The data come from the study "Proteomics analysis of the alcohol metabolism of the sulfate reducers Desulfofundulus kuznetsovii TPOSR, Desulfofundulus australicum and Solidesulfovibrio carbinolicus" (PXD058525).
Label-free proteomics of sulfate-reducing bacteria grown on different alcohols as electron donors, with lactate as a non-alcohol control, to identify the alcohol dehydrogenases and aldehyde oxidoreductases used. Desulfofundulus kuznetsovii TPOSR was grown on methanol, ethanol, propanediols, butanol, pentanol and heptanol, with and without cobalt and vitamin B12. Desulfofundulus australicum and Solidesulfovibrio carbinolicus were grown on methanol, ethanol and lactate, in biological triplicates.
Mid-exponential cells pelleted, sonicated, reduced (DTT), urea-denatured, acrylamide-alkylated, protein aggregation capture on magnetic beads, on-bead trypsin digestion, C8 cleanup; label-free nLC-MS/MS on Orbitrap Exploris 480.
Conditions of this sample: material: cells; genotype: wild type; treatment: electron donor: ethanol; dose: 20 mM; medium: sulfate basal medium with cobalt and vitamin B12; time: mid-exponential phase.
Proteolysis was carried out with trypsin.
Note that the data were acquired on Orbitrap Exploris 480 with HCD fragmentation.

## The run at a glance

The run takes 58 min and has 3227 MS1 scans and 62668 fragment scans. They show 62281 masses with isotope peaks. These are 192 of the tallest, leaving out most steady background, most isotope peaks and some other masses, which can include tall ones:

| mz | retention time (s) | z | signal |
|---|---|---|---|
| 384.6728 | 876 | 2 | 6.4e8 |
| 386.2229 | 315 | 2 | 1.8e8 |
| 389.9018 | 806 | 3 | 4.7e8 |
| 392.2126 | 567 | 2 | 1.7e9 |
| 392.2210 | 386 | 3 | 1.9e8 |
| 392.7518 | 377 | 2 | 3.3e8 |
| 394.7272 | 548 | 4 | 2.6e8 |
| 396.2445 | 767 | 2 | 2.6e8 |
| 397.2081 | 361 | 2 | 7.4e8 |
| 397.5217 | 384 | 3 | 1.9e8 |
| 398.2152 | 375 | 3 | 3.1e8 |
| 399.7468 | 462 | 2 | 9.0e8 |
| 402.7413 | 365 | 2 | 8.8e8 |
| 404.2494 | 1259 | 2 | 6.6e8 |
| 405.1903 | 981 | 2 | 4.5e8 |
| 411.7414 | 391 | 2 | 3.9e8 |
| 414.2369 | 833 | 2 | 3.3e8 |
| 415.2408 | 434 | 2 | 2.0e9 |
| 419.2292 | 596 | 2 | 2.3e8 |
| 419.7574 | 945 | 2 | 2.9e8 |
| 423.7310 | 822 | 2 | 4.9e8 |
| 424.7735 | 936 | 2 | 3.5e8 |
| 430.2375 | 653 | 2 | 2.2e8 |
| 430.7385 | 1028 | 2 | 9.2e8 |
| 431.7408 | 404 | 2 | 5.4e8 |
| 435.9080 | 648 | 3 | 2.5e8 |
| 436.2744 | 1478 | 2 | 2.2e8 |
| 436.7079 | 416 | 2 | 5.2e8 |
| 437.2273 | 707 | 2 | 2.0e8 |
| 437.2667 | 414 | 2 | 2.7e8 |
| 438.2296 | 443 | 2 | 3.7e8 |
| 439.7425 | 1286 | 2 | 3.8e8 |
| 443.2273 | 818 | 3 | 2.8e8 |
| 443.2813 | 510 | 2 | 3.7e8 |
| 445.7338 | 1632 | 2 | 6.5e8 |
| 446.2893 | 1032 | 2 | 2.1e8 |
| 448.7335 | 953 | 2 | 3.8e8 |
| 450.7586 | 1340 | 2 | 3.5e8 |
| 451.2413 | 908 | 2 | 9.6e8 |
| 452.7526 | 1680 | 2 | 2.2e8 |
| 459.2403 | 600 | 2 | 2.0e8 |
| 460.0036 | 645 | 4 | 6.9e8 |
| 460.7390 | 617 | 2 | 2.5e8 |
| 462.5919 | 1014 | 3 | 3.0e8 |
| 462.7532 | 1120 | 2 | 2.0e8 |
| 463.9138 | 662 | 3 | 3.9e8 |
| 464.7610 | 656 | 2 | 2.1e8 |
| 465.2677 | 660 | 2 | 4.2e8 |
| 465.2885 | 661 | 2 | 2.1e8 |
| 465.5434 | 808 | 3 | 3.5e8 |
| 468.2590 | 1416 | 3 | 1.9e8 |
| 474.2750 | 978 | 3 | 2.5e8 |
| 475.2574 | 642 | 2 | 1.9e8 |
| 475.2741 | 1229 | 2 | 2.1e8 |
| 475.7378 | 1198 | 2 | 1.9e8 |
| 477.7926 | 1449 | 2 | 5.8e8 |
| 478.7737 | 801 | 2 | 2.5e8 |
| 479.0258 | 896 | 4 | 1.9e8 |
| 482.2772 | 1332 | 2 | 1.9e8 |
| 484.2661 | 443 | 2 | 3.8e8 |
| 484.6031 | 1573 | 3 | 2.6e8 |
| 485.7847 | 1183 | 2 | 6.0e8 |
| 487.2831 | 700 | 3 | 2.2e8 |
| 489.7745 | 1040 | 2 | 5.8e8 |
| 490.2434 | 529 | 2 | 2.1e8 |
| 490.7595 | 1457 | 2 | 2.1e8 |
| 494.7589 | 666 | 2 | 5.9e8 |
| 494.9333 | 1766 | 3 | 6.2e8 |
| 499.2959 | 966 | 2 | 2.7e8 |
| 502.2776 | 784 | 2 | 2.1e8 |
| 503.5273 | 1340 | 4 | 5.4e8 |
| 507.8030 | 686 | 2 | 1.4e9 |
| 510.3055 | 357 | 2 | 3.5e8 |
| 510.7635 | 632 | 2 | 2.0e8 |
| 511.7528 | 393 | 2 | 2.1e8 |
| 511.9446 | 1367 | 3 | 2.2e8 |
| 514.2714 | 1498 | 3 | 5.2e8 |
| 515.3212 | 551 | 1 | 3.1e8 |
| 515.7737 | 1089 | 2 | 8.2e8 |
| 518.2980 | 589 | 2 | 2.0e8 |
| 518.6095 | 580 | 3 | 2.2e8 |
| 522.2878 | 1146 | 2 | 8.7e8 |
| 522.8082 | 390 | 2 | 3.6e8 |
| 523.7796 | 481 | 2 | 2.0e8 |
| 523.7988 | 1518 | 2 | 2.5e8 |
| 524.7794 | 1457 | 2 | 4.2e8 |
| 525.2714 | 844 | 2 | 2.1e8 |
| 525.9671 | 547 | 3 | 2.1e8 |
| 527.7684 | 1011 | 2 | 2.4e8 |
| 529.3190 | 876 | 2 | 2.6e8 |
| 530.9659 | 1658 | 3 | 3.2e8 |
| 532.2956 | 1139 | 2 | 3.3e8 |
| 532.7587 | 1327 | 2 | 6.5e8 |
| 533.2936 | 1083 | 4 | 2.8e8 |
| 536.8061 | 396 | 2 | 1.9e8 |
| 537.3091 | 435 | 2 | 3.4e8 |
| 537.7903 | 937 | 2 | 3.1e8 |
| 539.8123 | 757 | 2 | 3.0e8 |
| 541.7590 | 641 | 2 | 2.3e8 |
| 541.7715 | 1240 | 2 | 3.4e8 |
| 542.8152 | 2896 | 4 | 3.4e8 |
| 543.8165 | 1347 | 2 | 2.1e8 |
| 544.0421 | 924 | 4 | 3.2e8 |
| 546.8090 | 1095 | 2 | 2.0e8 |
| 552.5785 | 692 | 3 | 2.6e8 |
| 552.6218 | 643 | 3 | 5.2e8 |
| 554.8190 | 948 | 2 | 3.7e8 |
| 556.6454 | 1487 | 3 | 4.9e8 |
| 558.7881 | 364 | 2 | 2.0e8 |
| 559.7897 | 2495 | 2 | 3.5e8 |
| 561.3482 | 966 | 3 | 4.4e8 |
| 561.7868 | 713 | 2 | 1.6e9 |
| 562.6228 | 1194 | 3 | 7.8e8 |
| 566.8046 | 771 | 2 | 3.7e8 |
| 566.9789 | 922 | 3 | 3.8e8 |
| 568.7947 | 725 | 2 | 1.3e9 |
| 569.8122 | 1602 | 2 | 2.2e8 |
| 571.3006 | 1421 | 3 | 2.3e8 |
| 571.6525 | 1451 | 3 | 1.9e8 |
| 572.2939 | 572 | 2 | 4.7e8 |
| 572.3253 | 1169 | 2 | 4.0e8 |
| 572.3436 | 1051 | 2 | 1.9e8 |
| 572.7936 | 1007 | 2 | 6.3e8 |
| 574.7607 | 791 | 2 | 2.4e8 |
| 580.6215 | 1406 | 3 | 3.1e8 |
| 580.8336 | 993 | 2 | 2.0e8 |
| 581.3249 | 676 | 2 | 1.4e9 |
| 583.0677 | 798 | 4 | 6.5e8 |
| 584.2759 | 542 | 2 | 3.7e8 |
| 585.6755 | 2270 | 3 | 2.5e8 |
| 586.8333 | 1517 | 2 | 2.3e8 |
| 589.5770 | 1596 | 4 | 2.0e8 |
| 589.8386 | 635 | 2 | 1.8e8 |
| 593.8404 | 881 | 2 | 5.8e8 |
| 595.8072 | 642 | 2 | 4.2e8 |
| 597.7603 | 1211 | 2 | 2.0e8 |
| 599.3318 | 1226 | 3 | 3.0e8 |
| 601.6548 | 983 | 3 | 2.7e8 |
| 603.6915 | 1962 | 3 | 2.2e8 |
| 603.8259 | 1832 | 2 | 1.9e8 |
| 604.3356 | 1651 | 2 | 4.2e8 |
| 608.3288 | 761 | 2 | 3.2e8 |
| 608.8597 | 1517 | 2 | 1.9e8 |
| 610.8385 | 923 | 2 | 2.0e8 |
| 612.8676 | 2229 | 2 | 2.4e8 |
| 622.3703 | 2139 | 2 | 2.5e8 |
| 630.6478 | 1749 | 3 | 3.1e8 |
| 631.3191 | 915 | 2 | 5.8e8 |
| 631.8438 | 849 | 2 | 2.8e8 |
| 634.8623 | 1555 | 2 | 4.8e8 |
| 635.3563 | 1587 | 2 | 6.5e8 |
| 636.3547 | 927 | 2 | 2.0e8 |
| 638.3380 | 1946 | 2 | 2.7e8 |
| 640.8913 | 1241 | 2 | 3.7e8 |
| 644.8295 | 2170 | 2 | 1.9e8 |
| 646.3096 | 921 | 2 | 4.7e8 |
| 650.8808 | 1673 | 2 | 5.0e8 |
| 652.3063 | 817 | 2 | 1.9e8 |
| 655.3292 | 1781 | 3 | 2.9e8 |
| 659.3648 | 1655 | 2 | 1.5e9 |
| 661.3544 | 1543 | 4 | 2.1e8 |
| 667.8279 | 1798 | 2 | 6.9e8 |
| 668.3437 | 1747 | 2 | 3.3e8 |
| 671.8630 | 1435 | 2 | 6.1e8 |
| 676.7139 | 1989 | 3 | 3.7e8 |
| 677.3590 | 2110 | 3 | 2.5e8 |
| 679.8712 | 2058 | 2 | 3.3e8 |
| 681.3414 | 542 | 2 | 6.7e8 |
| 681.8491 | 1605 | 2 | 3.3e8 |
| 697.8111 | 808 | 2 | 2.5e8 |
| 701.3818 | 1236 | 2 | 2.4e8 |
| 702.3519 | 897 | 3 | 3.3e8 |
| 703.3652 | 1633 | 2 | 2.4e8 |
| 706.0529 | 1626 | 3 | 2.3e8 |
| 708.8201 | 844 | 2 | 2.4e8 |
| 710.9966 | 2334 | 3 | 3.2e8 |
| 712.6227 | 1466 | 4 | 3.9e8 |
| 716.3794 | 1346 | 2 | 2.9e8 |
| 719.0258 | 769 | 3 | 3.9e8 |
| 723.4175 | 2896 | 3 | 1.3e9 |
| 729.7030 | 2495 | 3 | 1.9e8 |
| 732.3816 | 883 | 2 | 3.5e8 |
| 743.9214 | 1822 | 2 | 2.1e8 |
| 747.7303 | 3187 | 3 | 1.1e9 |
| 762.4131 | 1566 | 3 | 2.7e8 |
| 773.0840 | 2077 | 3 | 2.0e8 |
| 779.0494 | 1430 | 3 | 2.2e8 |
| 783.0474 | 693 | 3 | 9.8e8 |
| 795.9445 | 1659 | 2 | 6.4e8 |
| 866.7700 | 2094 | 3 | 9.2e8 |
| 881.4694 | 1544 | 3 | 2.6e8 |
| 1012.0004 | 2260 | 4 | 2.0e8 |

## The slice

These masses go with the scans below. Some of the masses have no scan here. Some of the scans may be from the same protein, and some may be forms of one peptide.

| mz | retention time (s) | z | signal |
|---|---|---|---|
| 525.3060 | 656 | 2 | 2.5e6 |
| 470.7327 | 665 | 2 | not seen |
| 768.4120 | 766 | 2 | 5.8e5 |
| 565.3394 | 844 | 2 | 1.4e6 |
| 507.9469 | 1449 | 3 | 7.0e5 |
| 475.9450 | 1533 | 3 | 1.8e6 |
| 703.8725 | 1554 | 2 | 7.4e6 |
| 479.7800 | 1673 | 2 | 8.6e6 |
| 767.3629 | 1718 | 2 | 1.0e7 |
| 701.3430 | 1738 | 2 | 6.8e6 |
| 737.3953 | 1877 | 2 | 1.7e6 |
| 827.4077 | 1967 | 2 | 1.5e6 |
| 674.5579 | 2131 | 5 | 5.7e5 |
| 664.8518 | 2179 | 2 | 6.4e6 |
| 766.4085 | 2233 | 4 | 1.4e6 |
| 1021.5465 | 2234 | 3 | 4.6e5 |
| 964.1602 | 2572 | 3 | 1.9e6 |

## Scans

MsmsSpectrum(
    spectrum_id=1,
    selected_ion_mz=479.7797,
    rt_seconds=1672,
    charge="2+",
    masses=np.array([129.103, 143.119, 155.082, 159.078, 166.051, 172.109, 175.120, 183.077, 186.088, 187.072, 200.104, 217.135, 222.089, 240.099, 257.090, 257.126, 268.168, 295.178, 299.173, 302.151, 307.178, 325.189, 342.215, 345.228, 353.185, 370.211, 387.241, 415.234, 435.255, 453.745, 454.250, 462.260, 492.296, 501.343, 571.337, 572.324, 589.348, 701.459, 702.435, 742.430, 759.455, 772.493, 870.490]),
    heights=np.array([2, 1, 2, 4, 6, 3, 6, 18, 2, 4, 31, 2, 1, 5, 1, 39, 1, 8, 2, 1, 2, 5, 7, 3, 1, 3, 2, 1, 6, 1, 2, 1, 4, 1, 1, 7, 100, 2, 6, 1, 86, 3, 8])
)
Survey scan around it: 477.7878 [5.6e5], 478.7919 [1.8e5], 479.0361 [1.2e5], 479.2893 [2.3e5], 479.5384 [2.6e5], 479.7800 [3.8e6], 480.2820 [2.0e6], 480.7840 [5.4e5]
Peptide call: AQGLPFGIR
Confidence: very high
Protein: L-glutamate gamma-semialdehyde dehydrogenase (C3Y92_01280, A0A4V0YQD7, Solidesulfovibrio carbinolicus)
Peak annotations: [(172.11, "a2"), (175.12, "y1"), (183.08, "b2-NH3"), (186.09, "int. QG"), (200.10, "b2"), (240.10, "b3-NH3"), (257.13, "b3"), (268.17, "int. GLP"), (295.18, "y5 2+"), (299.17, "int. QGL"), (302.15, "int. PFG"), (342.22, "a4"), (345.23, "y3"), (353.19, "b4-NH3"), (370.21, "b4"), (415.23, "int. GLPF"), (492.30, "y4"), (572.32, "y5-NH3"), (589.35, "y5"), (702.44, "y6"), (742.43, "y7-NH3"), (759.46, "y7"), (870.49, "y8-NH3")]

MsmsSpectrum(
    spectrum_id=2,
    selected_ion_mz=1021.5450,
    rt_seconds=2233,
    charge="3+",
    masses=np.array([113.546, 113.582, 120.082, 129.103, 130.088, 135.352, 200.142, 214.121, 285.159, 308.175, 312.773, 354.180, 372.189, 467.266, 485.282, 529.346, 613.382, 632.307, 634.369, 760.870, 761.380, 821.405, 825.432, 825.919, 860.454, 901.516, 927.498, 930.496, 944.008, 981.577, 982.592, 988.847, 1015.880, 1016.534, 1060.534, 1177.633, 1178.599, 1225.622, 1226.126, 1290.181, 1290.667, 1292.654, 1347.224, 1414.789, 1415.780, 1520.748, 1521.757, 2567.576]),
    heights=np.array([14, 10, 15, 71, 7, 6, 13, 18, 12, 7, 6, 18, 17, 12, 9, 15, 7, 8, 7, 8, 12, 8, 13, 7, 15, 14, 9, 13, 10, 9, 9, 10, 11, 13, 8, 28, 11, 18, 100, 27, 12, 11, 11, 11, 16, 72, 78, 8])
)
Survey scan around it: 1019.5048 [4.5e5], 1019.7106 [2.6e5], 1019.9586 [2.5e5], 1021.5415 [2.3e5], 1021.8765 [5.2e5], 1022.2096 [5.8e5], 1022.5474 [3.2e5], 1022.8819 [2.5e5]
Peptide call: VNASIKPSALFSQAKPMDFEGSVEGILAR
Confidence: high
Protein: L-glutamate gamma-semialdehyde dehydrogenase (C3Y92_01280, A0A4V0YQD7, Solidesulfovibrio carbinolicus)
Peak annotations: [(120.08, "F immonium"), (214.12, "b2"), (285.16, "b3"), (354.18, "b4-H2O"), (372.19, "b4"), (467.27, "b5-H2O"), (529.35, "y5"), (760.87, "y14 2+"), (860.45, "y16 2+"), (901.52, "y9"), (981.58, "b10"), (1015.88, "prec-NH3 3+"), (1177.63, "y11"), (1225.62, "y23 2+"), (1292.65, "y12"), (1414.79, "b14"), (1415.78, "b14 isotope"), (1520.75, "y14"), (1521.76, "y14 isotope")]

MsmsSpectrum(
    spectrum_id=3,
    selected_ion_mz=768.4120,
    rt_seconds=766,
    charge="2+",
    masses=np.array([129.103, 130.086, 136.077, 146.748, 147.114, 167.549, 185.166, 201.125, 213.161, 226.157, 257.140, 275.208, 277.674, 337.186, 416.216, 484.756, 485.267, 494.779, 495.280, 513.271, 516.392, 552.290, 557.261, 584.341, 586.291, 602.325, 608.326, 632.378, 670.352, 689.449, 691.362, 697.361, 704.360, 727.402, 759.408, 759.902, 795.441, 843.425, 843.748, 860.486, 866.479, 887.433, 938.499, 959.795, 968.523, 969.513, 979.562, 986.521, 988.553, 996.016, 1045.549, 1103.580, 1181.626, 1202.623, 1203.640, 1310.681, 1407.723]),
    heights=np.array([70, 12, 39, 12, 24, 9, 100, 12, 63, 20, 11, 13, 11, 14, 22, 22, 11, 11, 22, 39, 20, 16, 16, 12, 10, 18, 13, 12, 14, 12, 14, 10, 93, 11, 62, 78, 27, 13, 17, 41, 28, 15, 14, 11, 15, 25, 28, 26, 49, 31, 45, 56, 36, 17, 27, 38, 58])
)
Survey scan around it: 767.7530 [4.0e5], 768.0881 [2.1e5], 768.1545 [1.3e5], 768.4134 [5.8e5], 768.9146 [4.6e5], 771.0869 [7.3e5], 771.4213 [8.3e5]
Peptide call: KPESDIAYEKLSR
Confidence: very high
Protein: L-glutamate gamma-semialdehyde dehydrogenase (C3Y92_01280, A0A4V0YQD7, Solidesulfovibrio carbinolicus)
Peak annotations: [(136.08, "Y immonium"), (226.16, "b2"), (337.19, "b3-H2O"), (557.26, "b5"), (632.38, "y5"), (670.35, "b6"), (704.36, "y12 2+"), (759.41, "prec-H2O 2+"), (759.90, "prec-NH3 2+"), (795.44, "y6"), (866.48, "y7"), (979.56, "y8"), (1181.63, "y10"), (1310.68, "y11"), (1407.72, "y12")]

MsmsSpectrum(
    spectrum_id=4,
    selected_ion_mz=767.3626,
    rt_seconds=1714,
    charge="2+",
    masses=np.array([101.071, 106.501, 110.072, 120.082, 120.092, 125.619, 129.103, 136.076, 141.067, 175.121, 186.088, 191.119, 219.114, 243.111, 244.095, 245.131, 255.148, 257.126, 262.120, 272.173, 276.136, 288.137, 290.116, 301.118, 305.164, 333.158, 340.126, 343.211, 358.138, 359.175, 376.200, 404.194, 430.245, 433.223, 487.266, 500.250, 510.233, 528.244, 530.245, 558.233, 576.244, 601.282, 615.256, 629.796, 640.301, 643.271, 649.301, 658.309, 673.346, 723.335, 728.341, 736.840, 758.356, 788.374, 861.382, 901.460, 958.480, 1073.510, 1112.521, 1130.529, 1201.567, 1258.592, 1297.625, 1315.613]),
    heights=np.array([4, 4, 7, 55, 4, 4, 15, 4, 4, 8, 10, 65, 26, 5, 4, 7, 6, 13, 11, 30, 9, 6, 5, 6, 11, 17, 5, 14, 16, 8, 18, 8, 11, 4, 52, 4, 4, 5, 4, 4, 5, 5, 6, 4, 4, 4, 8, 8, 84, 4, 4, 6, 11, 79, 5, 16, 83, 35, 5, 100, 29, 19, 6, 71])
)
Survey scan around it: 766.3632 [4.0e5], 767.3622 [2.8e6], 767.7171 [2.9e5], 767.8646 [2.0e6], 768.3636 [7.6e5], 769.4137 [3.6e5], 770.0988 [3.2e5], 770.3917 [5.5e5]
Peptide call: AFGGAGDGLDWGSAPR
Confidence: very high
Protein: L-glutamate gamma-semialdehyde dehydrogenase (C3Y92_01280, A0A4V0YQD7, Solidesulfovibrio carbinolicus)
Peak annotations: [(120.08, "F immonium"), (175.12, "y1"), (186.09, "int. GGA"), (191.12, "a2"), (219.11, "b2"), (243.11, "int. GGAG"), (244.10, "int. AGD"), (255.15, "y2-NH3"), (262.12, "int. FGG"), (272.17, "y2"), (276.14, "b3"), (301.12, "int. GAGD"), (305.16, "a4"), (333.16, "b4"), (343.21, "y3"), (376.20, "a5"), (404.19, "b5"), (430.25, "y4"), (487.27, "y5"), (558.23, "b7-H2O"), (576.24, "b7"), (601.28, "y12 2+"), (615.26, "b8-H2O"), (629.80, "y13 2+"), (649.30, "y14-H2O 2+"), (658.31, "y14 2+"), (673.35, "y6"), (723.34, "y15-NH3 2+"), (728.34, "b9-H2O"), (758.36, "prec-H2O 2+"), (788.37, "y7"), (861.38, "b10"), (901.46, "y8"), (958.48, "y9"), (1073.51, "y10"), (1112.52, "y11-H2O"), (1130.53, "y11"), (1201.57, "y12"), (1258.59, "y13"), (1315.61, "y14")]

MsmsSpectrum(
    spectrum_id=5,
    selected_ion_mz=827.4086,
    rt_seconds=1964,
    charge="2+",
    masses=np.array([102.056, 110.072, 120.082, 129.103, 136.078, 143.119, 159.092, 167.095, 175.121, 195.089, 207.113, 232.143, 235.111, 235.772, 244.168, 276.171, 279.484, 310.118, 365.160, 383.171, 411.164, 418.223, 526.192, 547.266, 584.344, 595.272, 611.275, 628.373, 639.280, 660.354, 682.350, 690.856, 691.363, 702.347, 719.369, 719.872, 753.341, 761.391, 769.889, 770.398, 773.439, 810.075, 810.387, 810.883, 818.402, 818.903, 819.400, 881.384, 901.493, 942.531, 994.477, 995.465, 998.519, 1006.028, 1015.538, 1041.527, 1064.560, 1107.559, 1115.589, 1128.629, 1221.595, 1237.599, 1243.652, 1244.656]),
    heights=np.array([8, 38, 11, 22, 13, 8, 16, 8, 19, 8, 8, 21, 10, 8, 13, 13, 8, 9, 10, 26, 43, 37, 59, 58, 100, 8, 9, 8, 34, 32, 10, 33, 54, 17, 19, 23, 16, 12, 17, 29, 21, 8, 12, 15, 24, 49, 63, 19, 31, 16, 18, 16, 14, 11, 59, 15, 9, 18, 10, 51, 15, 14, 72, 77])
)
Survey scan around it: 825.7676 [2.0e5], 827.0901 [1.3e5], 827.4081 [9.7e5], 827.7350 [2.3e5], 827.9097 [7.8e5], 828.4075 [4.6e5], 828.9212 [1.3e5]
Peptide call: DTGHDLNQLIEWGR
Confidence: very high
Protein: L-glutamate gamma-semialdehyde dehydrogenase (C3Y92_01280, A0A4V0YQD7, Solidesulfovibrio carbinolicus)
Peak annotations: [(102.06, "E immonium"), (110.07, "H immonium"), (159.09, "W immonium"), (167.10, "int. GH-CO"), (175.12, "y1"), (195.09, "int. GH"), (232.14, "y2"), (310.12, "int. GHD"), (383.17, "a4"), (411.16, "b4"), (418.22, "y3"), (526.19, "b5"), (547.27, "y4"), (639.28, "b6"), (660.35, "y5"), (682.35, "y11-NH3 2+"), (690.86, "y11 2+"), (691.36, "y11 2+ isotope"), (719.37, "y12 2+"), (719.87, "y12 2+ isotope"), (761.39, "y13-NH3 2+"), (769.89, "y13 2+"), (770.40, "y13 2+ isotope"), (773.44, "y6"), (818.40, "prec-H2O 2+"), (818.90, "prec-NH3 2+"), (819.40, "prec-NH3 2+ isotope"), (881.38, "b8"), (901.49, "y7"), (994.48, "b9"), (998.52, "y8-NH3"), (1015.54, "y8"), (1107.56, "b10"), (1128.63, "y9"), (1243.65, "y10"), (1244.66, "y10 isotope")]

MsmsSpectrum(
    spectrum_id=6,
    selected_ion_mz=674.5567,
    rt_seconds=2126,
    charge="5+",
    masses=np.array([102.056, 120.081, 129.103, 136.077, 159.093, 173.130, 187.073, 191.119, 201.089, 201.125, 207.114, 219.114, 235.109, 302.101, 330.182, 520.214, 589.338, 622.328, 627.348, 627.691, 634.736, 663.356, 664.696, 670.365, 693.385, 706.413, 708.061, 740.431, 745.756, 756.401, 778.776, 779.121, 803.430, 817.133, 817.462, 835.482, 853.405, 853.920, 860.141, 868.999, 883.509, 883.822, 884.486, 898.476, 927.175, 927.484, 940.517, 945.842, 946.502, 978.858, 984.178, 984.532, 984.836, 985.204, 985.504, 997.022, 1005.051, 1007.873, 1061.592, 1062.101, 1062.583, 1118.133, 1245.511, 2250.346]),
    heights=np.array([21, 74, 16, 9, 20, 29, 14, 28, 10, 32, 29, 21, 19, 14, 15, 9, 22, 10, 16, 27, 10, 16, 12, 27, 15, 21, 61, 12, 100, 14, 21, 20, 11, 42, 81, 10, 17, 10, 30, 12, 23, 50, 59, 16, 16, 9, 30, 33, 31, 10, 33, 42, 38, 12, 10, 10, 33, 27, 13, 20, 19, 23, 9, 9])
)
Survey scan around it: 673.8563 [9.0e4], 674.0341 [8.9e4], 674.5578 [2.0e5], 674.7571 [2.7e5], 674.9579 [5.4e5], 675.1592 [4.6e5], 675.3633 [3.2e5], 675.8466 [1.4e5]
Peptide call: LSFADGEAEDVLLENPEKTLEREIAQKPAR
Confidence: high
Protein: L-glutamate gamma-semialdehyde dehydrogenase (C3Y92_01280, A0A4V0YQD7, Solidesulfovibrio carbinolicus)
Peak annotations: [(102.06, "E immonium"), (120.08, "F immonium"), (173.13, "a2"), (187.07, "int. AD"), (191.12, "int. FA-CO"), (201.09, "int. EA"), (201.13, "b2"), (207.11, "int. SF-CO"), (219.11, "int. FA"), (235.11, "int. SF"), (302.10, "int. DGE"), (330.18, "b3-H2O"), (589.34, "y15 3+"), (627.35, "y16 3+"), (670.37, "y17 3+"), (706.41, "y12 2+"), (708.06, "y18 3+"), (745.76, "y19 3+"), (778.78, "y20 3+"), (817.13, "y21 3+"), (817.46, "y21 3+ isotope"), (860.14, "y22 3+"), (883.51, "y15 2+"), (883.82, "y23 3+"), (940.52, "y16 2+"), (945.84, "y25 3+"), (984.18, "y26 3+"), (1005.05, "y17 2+"), (1007.87, "y27 3+"), (1061.59, "y18 2+"), (1062.10, "y18 2+ isotope"), (1118.13, "y19 2+")]

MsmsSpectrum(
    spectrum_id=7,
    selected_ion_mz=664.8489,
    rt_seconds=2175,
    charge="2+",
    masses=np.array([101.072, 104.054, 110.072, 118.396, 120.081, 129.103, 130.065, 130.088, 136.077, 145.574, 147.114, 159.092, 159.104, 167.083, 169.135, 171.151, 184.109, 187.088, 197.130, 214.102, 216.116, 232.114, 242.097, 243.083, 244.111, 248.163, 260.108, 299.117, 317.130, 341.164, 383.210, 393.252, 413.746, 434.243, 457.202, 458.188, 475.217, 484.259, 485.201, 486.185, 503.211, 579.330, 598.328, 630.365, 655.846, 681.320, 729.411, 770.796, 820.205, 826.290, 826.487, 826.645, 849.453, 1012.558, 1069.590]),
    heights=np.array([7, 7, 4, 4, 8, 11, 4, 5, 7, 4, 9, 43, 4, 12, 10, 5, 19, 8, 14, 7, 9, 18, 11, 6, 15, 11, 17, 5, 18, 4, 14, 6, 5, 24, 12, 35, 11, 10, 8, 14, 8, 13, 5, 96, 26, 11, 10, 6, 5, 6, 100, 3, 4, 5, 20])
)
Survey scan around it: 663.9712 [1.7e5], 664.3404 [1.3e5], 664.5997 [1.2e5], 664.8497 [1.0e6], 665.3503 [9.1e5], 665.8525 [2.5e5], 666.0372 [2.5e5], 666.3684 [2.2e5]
Peptide call: QMGWPVPVWTK
Confidence: very high
Protein: L-glutamate gamma-semialdehyde dehydrogenase (C3Y92_01280, A0A4V0YQD7, Solidesulfovibrio carbinolicus)
Peak annotations: [(101.07, "a1"), (104.05, "M immonium"), (129.10, "y1-H2O"), (130.09, "y1-NH3"), (147.11, "y1"), (159.09, "W immonium"), (169.14, "int. PV-CO"), (197.13, "int. PV"), (216.12, "int. GW-CO"), (232.11, "a2"), (242.10, "b2-H2O"), (243.08, "b2-NH3"), (244.11, "int. GW"), (248.16, "y2"), (260.11, "b2"), (299.12, "b3-H2O"), (317.13, "b3"), (341.16, "int. GWP"), (383.21, "int. WPV"), (393.25, "int. PVPV"), (413.75, "y7 2+"), (434.24, "y3"), (475.22, "a4"), (484.26, "int. PVWT"), (485.20, "b4-H2O"), (486.19, "b4-NH3"), (503.21, "b4"), (579.33, "int. PVPVW"), (630.37, "y5"), (655.85, "prec-H2O 2+"), (681.32, "b6-H2O"), (826.49, "y7"), (1069.59, "y9")]

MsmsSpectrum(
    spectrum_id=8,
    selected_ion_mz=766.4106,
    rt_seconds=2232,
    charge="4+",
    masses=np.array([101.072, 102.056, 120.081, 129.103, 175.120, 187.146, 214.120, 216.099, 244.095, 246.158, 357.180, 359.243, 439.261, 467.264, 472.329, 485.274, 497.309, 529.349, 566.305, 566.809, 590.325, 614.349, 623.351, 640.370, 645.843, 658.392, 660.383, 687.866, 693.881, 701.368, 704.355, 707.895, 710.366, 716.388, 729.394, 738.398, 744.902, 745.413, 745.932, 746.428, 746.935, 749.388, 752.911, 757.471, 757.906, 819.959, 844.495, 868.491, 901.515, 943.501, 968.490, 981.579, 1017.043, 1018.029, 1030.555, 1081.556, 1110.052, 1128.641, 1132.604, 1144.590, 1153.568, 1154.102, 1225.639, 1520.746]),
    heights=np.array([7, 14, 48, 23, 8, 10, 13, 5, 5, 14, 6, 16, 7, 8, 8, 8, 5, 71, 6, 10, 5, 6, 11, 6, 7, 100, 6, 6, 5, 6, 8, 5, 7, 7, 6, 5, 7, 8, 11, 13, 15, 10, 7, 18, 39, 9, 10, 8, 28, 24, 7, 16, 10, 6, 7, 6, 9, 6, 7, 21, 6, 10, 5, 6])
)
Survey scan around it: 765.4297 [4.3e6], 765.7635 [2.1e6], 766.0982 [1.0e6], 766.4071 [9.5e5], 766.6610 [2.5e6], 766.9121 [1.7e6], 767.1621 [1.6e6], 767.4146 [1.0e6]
Same neutral mass as scan 2, at another charge and at about the same time. The peaks in common include that scan's b2, b10, y5, y9, y14 and y23 2+.
Peptide call: VNASIKPSALFSQAKPMDFEGSVEGILAR
Confidence: very high
Protein: L-glutamate gamma-semialdehyde dehydrogenase (C3Y92_01280, A0A4V0YQD7, Solidesulfovibrio carbinolicus)
Peak annotations: [(101.07, "Q immonium"), (102.06, "E immonium"), (120.08, "F immonium"), (175.12, "y1"), (214.12, "b2"), (216.10, "int. SQ"), (246.16, "y2"), (359.24, "y3"), (467.26, "b5-H2O"), (472.33, "y4"), (485.27, "b5"), (529.35, "y5"), (640.37, "y6-H2O"), (658.39, "y6"), (707.90, "b14 2+"), (757.47, "y7"), (844.50, "y8"), (868.49, "b9"), (901.52, "y9"), (943.50, "b18 2+"), (981.58, "b10"), (1017.04, "b19 2+"), (1030.56, "y10"), (1081.56, "b20 2+"), (1110.05, "b21 2+"), (1128.64, "b11"), (1144.59, "b22-H2O 2+"), (1153.57, "b22 2+"), (1225.64, "y23 2+"), (1520.75, "y14")]

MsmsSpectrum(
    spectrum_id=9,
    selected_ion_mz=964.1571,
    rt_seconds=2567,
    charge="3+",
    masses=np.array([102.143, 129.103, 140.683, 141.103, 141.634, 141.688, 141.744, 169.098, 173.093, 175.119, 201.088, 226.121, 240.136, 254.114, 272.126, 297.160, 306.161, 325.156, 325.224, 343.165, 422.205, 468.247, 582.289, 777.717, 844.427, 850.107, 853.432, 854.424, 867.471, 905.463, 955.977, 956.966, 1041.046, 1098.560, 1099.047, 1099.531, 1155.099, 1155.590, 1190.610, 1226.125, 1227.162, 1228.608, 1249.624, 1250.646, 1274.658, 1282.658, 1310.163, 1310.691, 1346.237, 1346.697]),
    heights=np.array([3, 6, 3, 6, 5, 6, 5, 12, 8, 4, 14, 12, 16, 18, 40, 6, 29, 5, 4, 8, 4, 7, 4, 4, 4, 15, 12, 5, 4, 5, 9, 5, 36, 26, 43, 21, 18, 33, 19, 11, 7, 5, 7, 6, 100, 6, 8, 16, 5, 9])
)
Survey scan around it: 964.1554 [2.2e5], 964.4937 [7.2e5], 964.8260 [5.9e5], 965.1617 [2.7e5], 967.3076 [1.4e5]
Peptide call: EAAAPAAIDGLTAFRGEPLADFTIADMR
Confidence: very high
Protein: L-glutamate gamma-semialdehyde dehydrogenase (C3Y92_01280, A0A4V0YQD7, Solidesulfovibrio carbinolicus)
Peak annotations: [(141.10, "int. AP-CO"), (169.10, "int. AP"), (173.09, "a2"), (175.12, "y1"), (201.09, "b2"), (240.14, "int. AAP"), (254.11, "b3-H2O"), (272.13, "b3"), (306.16, "y2"), (325.16, "b4-H2O"), (343.17, "b4"), (422.21, "b5-H2O"), (468.25, "int. PAAID"), (582.29, "b7"), (853.43, "y7"), (905.46, "y16 2+"), (955.98, "y17 2+"), (1041.05, "y19 2+"), (1098.56, "y20 2+"), (1155.10, "y21 2+"), (1190.61, "y22 2+"), (1226.13, "y23 2+"), (1249.62, "y11"), (1274.66, "y24 2+"), (1310.16, "y25 2+")]

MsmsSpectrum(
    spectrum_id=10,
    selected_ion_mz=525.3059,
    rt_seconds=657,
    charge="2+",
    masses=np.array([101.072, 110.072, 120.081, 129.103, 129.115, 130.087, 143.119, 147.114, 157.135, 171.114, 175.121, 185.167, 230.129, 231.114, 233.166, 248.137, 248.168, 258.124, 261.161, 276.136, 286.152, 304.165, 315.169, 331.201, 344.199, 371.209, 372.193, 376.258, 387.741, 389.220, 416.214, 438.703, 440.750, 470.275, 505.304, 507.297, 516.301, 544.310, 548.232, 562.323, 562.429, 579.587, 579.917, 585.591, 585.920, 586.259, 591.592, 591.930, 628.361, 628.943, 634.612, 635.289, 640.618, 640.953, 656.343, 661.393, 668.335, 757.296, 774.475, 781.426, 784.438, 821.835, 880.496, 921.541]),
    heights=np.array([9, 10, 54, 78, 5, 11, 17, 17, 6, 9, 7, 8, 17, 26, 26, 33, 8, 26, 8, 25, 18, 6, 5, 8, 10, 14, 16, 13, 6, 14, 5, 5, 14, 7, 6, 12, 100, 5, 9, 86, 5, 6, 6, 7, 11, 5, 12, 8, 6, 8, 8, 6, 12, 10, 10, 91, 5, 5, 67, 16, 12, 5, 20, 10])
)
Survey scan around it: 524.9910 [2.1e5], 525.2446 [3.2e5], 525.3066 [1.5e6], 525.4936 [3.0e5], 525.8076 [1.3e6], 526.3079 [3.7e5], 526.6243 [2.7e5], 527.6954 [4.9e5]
Peptide call: QFIVGEKTK
Confidence: very high
Protein: L-glutamate gamma-semialdehyde dehydrogenase (C3Y92_01280, A0A4V0YQD7, Solidesulfovibrio carbinolicus)
Peak annotations: [(101.07, "a1"), (120.08, "F immonium"), (129.10, "y1-H2O"), (130.09, "y1-NH3"), (147.11, "y1"), (233.17, "int. FI-CO"), (248.14, "a2"), (258.12, "b2-H2O"), (261.16, "int. FI"), (276.14, "b2"), (315.17, "int. GEK"), (331.20, "y6 2+"), (371.21, "b3-H2O"), (372.19, "b3-NH3"), (376.26, "y3"), (387.74, "y7 2+"), (389.22, "b3"), (416.21, "int. GEKT"), (470.28, "b4-H2O"), (505.30, "y4"), (516.30, "prec-H2O 2+"), (544.31, "y5-H2O"), (562.32, "y5"), (656.34, "b6-H2O"), (661.39, "y6"), (774.48, "y7"), (784.44, "b7-H2O"), (921.54, "y8")]

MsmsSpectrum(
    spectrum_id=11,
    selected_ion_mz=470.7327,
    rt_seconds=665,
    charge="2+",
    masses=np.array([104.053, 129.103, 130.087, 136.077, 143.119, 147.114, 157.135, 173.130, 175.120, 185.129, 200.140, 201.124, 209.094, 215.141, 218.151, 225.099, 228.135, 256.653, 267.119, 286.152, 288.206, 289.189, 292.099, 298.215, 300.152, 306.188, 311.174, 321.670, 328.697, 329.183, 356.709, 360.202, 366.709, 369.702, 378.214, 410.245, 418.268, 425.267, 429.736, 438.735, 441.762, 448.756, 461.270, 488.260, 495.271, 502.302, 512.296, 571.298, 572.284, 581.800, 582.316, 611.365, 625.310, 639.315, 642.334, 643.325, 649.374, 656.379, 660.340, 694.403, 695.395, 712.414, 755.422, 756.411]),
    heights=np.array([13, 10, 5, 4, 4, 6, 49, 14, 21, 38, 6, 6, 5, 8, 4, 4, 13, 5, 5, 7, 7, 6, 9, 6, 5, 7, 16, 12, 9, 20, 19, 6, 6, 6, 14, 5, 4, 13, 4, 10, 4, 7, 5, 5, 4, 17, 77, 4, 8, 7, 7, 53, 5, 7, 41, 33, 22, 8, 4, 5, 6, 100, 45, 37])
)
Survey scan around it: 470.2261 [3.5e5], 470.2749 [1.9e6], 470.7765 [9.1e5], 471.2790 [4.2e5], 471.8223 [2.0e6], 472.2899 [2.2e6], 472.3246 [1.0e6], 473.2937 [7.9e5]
Peptide call: SGM[+15.9949]FGGVAAK
Confidence: high
Protein: L-glutamate gamma-semialdehyde dehydrogenase (C3Y92_01280, A0A4V0YQD7, Solidesulfovibrio carbinolicus)
Peak annotations: [(104.05, "M immonium"), (129.10, "y1-H2O"), (130.09, "y1-NH3"), (147.11, "y1"), (200.14, "y2-H2O"), (201.12, "y2-NH3"), (218.15, "y2"), (289.19, "y3"), (292.10, "b3"), (438.74, "prec-CH4SO 2+"), (502.30, "y6"), (649.37, "y7")]

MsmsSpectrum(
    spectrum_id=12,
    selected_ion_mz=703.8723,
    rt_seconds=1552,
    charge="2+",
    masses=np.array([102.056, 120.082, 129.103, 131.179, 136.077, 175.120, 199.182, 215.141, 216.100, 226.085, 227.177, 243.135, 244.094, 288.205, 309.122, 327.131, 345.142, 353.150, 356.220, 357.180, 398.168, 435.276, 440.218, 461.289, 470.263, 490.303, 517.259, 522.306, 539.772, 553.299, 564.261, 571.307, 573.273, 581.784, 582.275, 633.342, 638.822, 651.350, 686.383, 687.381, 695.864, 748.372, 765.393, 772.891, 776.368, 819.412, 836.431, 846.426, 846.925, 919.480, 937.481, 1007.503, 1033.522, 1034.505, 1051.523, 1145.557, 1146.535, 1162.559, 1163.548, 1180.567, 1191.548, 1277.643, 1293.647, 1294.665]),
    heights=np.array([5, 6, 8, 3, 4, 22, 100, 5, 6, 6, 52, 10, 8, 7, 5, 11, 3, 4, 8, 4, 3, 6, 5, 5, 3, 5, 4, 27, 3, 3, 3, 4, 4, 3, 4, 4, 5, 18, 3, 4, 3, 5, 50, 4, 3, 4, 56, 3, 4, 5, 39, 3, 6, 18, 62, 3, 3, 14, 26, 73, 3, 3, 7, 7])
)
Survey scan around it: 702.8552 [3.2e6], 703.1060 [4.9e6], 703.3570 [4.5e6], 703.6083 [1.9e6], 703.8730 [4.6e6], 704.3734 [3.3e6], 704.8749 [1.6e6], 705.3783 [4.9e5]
Peptide call: LLENTANESFLR
Confidence: very high
Protein: L-glutamate gamma-semialdehyde dehydrogenase (C3Y92_01280, A0A4V0YQD7, Solidesulfovibrio carbinolicus)
Peak annotations: [(102.06, "E immonium"), (120.08, "F immonium"), (175.12, "y1"), (199.18, "a2"), (215.14, "int. LE-CO"), (216.10, "int. NT"), (226.09, "int. EN-H2O"), (227.18, "b2"), (243.14, "int. LE"), (244.09, "int. EN"), (288.21, "y2"), (327.13, "int. ENT-H2O"), (345.14, "int. ENT"), (356.22, "b3"), (357.18, "int. LEN"), (435.28, "y3"), (470.26, "b4"), (517.26, "y9-H2O 2+"), (522.31, "y4"), (553.30, "b5-H2O"), (571.31, "b5"), (581.78, "y10-H2O 2+"), (582.28, "y10-NH3 2+"), (633.34, "y5-H2O"), (638.82, "y11-NH3 2+"), (651.35, "y5"), (748.37, "y6-NH3"), (765.39, "y6"), (819.41, "y7-NH3"), (836.43, "y7"), (937.48, "y8"), (1033.52, "y9-H2O"), (1034.51, "y9-NH3"), (1051.52, "y9"), (1162.56, "y10-H2O"), (1163.55, "y10-NH3"), (1180.57, "y10"), (1293.65, "y11")]

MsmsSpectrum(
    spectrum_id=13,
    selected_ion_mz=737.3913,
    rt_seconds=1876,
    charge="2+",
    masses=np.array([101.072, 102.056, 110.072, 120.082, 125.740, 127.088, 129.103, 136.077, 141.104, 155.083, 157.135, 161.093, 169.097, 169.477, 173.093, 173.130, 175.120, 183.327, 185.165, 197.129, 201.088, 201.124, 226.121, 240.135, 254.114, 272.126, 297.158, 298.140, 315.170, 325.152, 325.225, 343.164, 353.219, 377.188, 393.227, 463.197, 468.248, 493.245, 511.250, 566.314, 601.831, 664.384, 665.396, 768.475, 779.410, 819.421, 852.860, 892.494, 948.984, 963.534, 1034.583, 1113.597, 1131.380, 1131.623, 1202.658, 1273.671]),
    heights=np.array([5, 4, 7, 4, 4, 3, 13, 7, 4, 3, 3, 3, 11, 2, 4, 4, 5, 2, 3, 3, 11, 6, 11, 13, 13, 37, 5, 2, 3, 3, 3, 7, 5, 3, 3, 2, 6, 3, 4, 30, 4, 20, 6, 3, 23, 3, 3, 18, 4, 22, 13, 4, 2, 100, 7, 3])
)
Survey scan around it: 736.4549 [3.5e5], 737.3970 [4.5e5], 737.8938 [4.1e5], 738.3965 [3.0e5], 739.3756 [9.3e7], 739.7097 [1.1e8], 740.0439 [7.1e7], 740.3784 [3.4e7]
Compared with scan 9, this peptide measures about 1416.68 Da lighter. Recurring here: scan 9's b2, b3, b4 and y1. Shifted by that mass, divided by the ion's charge: scan 9's y24 2+ to 566.31 (y11 2+ here), y25 2+ to 601.83 (y12 2+ here).
Peptide call: EAAAPAAIDGLTAFR
Confidence: very high
Protein: L-glutamate gamma-semialdehyde dehydrogenase (C3Y92_01280, A0A4V0YQD7, Solidesulfovibrio carbinolicus)
Peak annotations: [(102.06, "a1"), (120.08, "F immonium"), (141.10, "int. AP-CO"), (169.10, "int. AP"), (173.09, "a2"), (175.12, "y1"), (201.09, "b2"), (240.14, "int. AAP"), (254.11, "b3-H2O"), (272.13, "b3"), (315.17, "a4"), (325.15, "b4-H2O"), (343.16, "b4"), (353.22, "int. PAAI"), (393.23, "y3"), (468.25, "int. PAAID"), (493.25, "b6-H2O"), (511.25, "b6"), (566.31, "y11 2+"), (601.83, "y12 2+"), (664.38, "y6"), (779.41, "y7"), (892.49, "y8"), (963.53, "y9"), (1131.62, "y11"), (1202.66, "y12")]

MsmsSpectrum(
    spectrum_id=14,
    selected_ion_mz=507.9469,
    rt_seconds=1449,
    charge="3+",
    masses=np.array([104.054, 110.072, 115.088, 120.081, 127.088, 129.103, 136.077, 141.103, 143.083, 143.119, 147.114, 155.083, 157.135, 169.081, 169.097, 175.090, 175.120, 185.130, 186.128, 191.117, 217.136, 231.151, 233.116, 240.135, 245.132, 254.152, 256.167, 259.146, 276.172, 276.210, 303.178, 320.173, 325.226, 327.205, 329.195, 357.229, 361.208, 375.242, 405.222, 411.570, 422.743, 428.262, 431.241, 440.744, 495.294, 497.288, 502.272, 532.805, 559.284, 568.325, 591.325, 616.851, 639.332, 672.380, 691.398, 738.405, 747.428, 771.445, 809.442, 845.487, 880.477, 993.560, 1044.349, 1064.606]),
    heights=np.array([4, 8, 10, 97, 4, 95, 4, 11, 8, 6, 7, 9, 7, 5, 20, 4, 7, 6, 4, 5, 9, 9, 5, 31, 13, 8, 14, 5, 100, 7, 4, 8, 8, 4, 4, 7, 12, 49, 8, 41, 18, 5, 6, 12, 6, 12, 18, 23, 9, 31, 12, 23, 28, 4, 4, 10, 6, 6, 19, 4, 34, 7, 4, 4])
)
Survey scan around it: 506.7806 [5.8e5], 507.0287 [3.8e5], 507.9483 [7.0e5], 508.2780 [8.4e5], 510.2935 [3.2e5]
Peptide call: AAFPAAIAAVHAQAGR
Confidence: high
Protein: L-glutamate gamma-semialdehyde dehydrogenase (C3Y92_01280, A0A4V0YQD7, Solidesulfovibrio carbinolicus)
Peak annotations: [(110.07, "H immonium"), (115.09, "a2"), (120.08, "F immonium"), (143.08, "b2"), (175.12, "y1"), (240.14, "int. PAA"), (256.17, "int. AAI"), (303.18, "y3"), (320.17, "y6 2+"), (327.21, "int. AAIA"), (405.22, "y8 2+"), (411.57, "y13 3+"), (431.24, "y4"), (440.74, "y9 2+"), (495.29, "int. PAAIAA"), (497.29, "y10 2+"), (502.27, "y5"), (532.81, "y11 2+"), (568.33, "y12 2+"), (616.85, "y13 2+"), (639.33, "y6"), (738.41, "y7"), (809.44, "y8"), (880.48, "y9"), (993.56, "y10"), (1064.61, "y11")]

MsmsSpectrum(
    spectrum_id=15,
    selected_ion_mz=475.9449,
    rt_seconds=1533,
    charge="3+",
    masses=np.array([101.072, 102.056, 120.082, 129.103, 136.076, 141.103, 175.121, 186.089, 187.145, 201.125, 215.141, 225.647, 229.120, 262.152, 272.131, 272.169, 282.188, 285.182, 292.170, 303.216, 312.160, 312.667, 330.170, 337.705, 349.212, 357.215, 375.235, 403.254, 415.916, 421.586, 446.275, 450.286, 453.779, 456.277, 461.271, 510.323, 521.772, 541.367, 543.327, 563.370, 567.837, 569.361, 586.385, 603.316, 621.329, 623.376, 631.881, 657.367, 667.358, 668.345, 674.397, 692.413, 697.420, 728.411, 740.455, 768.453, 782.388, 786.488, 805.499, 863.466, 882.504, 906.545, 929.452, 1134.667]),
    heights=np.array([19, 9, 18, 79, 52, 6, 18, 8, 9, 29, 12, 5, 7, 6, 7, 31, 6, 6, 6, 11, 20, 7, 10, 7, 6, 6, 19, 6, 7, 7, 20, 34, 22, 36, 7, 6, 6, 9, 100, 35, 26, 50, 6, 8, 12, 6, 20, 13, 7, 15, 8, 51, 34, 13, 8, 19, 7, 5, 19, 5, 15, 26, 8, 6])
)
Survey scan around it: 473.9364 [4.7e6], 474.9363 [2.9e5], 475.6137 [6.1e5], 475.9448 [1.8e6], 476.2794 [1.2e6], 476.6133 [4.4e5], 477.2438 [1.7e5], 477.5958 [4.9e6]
Peptide call: YKDITIELFKR
Confidence: very high
Protein: L-glutamate gamma-semialdehyde dehydrogenase (C3Y92_01280, A0A4V0YQD7, Solidesulfovibrio carbinolicus)
Peak annotations: [(102.06, "E immonium"), (120.08, "F immonium"), (136.08, "Y immonium"), (175.12, "y1"), (225.65, "y3 2+"), (282.19, "y4 2+"), (292.17, "b2"), (303.22, "y2"), (312.16, "int. DIT-H2O"), (330.17, "int. DIT"), (337.71, "y5-H2O 2+"), (357.22, "int. KDI"), (403.25, "y6 2+"), (450.29, "y3"), (453.78, "y7 2+"), (510.32, "y8 2+"), (563.37, "y4"), (567.84, "y9 2+"), (603.32, "b5-H2O"), (621.33, "b5"), (623.38, "y10-NH3 2+"), (631.88, "y10 2+"), (674.40, "y5-H2O"), (692.41, "y5"), (805.50, "y6"), (863.47, "b7"), (906.55, "y7"), (1134.67, "y9")]

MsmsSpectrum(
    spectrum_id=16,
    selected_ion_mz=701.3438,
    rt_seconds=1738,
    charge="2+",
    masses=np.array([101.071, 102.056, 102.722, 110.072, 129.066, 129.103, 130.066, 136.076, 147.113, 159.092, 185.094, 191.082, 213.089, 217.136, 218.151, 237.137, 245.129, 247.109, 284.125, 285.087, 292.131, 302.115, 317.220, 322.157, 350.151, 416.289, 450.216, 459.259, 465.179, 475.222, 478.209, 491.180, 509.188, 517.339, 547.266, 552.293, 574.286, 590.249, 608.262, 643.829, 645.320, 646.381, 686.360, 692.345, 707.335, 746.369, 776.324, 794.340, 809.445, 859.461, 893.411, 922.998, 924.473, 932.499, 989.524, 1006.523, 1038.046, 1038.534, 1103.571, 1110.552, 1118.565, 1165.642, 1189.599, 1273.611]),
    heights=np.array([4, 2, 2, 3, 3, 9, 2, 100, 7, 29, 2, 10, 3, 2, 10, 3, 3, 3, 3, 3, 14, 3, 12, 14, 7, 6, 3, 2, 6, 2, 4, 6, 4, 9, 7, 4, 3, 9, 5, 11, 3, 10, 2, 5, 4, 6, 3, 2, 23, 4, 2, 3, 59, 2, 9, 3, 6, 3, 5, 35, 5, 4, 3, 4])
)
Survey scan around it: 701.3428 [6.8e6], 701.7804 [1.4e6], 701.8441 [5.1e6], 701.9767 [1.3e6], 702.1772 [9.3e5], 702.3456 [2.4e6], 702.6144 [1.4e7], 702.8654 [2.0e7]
Peptide call: GAYWDYETVVAK
Confidence: very high
Protein: L-glutamate gamma-semialdehyde dehydrogenase (C3Y92_01280, A0A4V0YQD7, Solidesulfovibrio carbinolicus)
Peak annotations: [(101.07, "a2"), (102.06, "E immonium"), (129.07, "b2"), (129.10, "y1-H2O"), (136.08, "Y immonium"), (147.11, "y1"), (159.09, "W immonium"), (218.15, "y2"), (292.13, "b3"), (302.12, "int. WD"), (317.22, "y3"), (322.16, "int. YW-CO"), (350.15, "int. YW"), (416.29, "y4"), (450.22, "a4"), (465.18, "int. YWD"), (478.21, "b4"), (509.19, "int. DYET"), (517.34, "y5"), (547.27, "y9-NH3 2+"), (646.38, "y6"), (809.45, "y7"), (924.47, "y8"), (1110.55, "y9"), (1273.61, "y10")]

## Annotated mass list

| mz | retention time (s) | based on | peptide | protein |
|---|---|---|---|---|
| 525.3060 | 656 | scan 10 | QFIVGEKTK | L-glutamate gamma-semialdehyde dehydrogenase (A0A4V0YQD7) |
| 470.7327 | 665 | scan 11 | SGM[+15.9949]FGGVAAK | L-glutamate gamma-semialdehyde dehydrogenase (A0A4V0YQD7) |
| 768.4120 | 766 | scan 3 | KPESDIAYEKLSR | L-glutamate gamma-semialdehyde dehydrogenase (A0A4V0YQD7) |
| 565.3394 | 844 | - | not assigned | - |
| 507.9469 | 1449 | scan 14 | AAFPAAIAAVHAQAGR | L-glutamate gamma-semialdehyde dehydrogenase (A0A4V0YQD7) |
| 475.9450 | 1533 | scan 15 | YKDITIELFKR | L-glutamate gamma-semialdehyde dehydrogenase (A0A4V0YQD7) |
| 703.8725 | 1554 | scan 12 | LLENTANESFLR | L-glutamate gamma-semialdehyde dehydrogenase (A0A4V0YQD7) |
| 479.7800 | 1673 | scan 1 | AQGLPFGIR | L-glutamate gamma-semialdehyde dehydrogenase (A0A4V0YQD7) |
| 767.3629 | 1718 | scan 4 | AFGGAGDGLDWGSAPR | L-glutamate gamma-semialdehyde dehydrogenase (A0A4V0YQD7) |
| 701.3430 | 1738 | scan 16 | GAYWDYETVVAK | L-glutamate gamma-semialdehyde dehydrogenase (A0A4V0YQD7) |
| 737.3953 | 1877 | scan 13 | EAAAPAAIDGLTAFR | L-glutamate gamma-semialdehyde dehydrogenase (A0A4V0YQD7) |
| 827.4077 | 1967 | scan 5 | DTGHDLNQLIEWGR | L-glutamate gamma-semialdehyde dehydrogenase (A0A4V0YQD7) |
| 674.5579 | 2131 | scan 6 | LSFADGEAEDVLLENPEKTLEREIAQKPAR | L-glutamate gamma-semialdehyde dehydrogenase (A0A4V0YQD7) |
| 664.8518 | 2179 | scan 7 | QMGWPVPVWTK | L-glutamate gamma-semialdehyde dehydrogenase (A0A4V0YQD7) |
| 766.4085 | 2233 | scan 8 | VNASIKPSALFSQAKPMDFEGSVEGILAR | L-glutamate gamma-semialdehyde dehydrogenase (A0A4V0YQD7) |
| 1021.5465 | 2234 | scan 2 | VNASIKPSALFSQAKPMDFEGSVEGILAR | L-glutamate gamma-semialdehyde dehydrogenase (A0A4V0YQD7) |
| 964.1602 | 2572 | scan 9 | EAAAPAAIDGLTAFRGEPLADFTIADMR | L-glutamate gamma-semialdehyde dehydrogenase (A0A4V0YQD7) |

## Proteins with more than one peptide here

- Scans 1, 2, 3, 4, 5, 6, 7, 8, 9, 10, 11, 12, 13, 14, 15 and 16: 15 peptides of L-glutamate gamma-semialdehyde dehydrogenase (C3Y92_01280, A0A4V0YQD7, Solidesulfovibrio carbinolicus). These scans cover residues 94-103, 119-127, 181-225, 249-259, 282-304, 308-343 and 424-509 of its 1004 residues.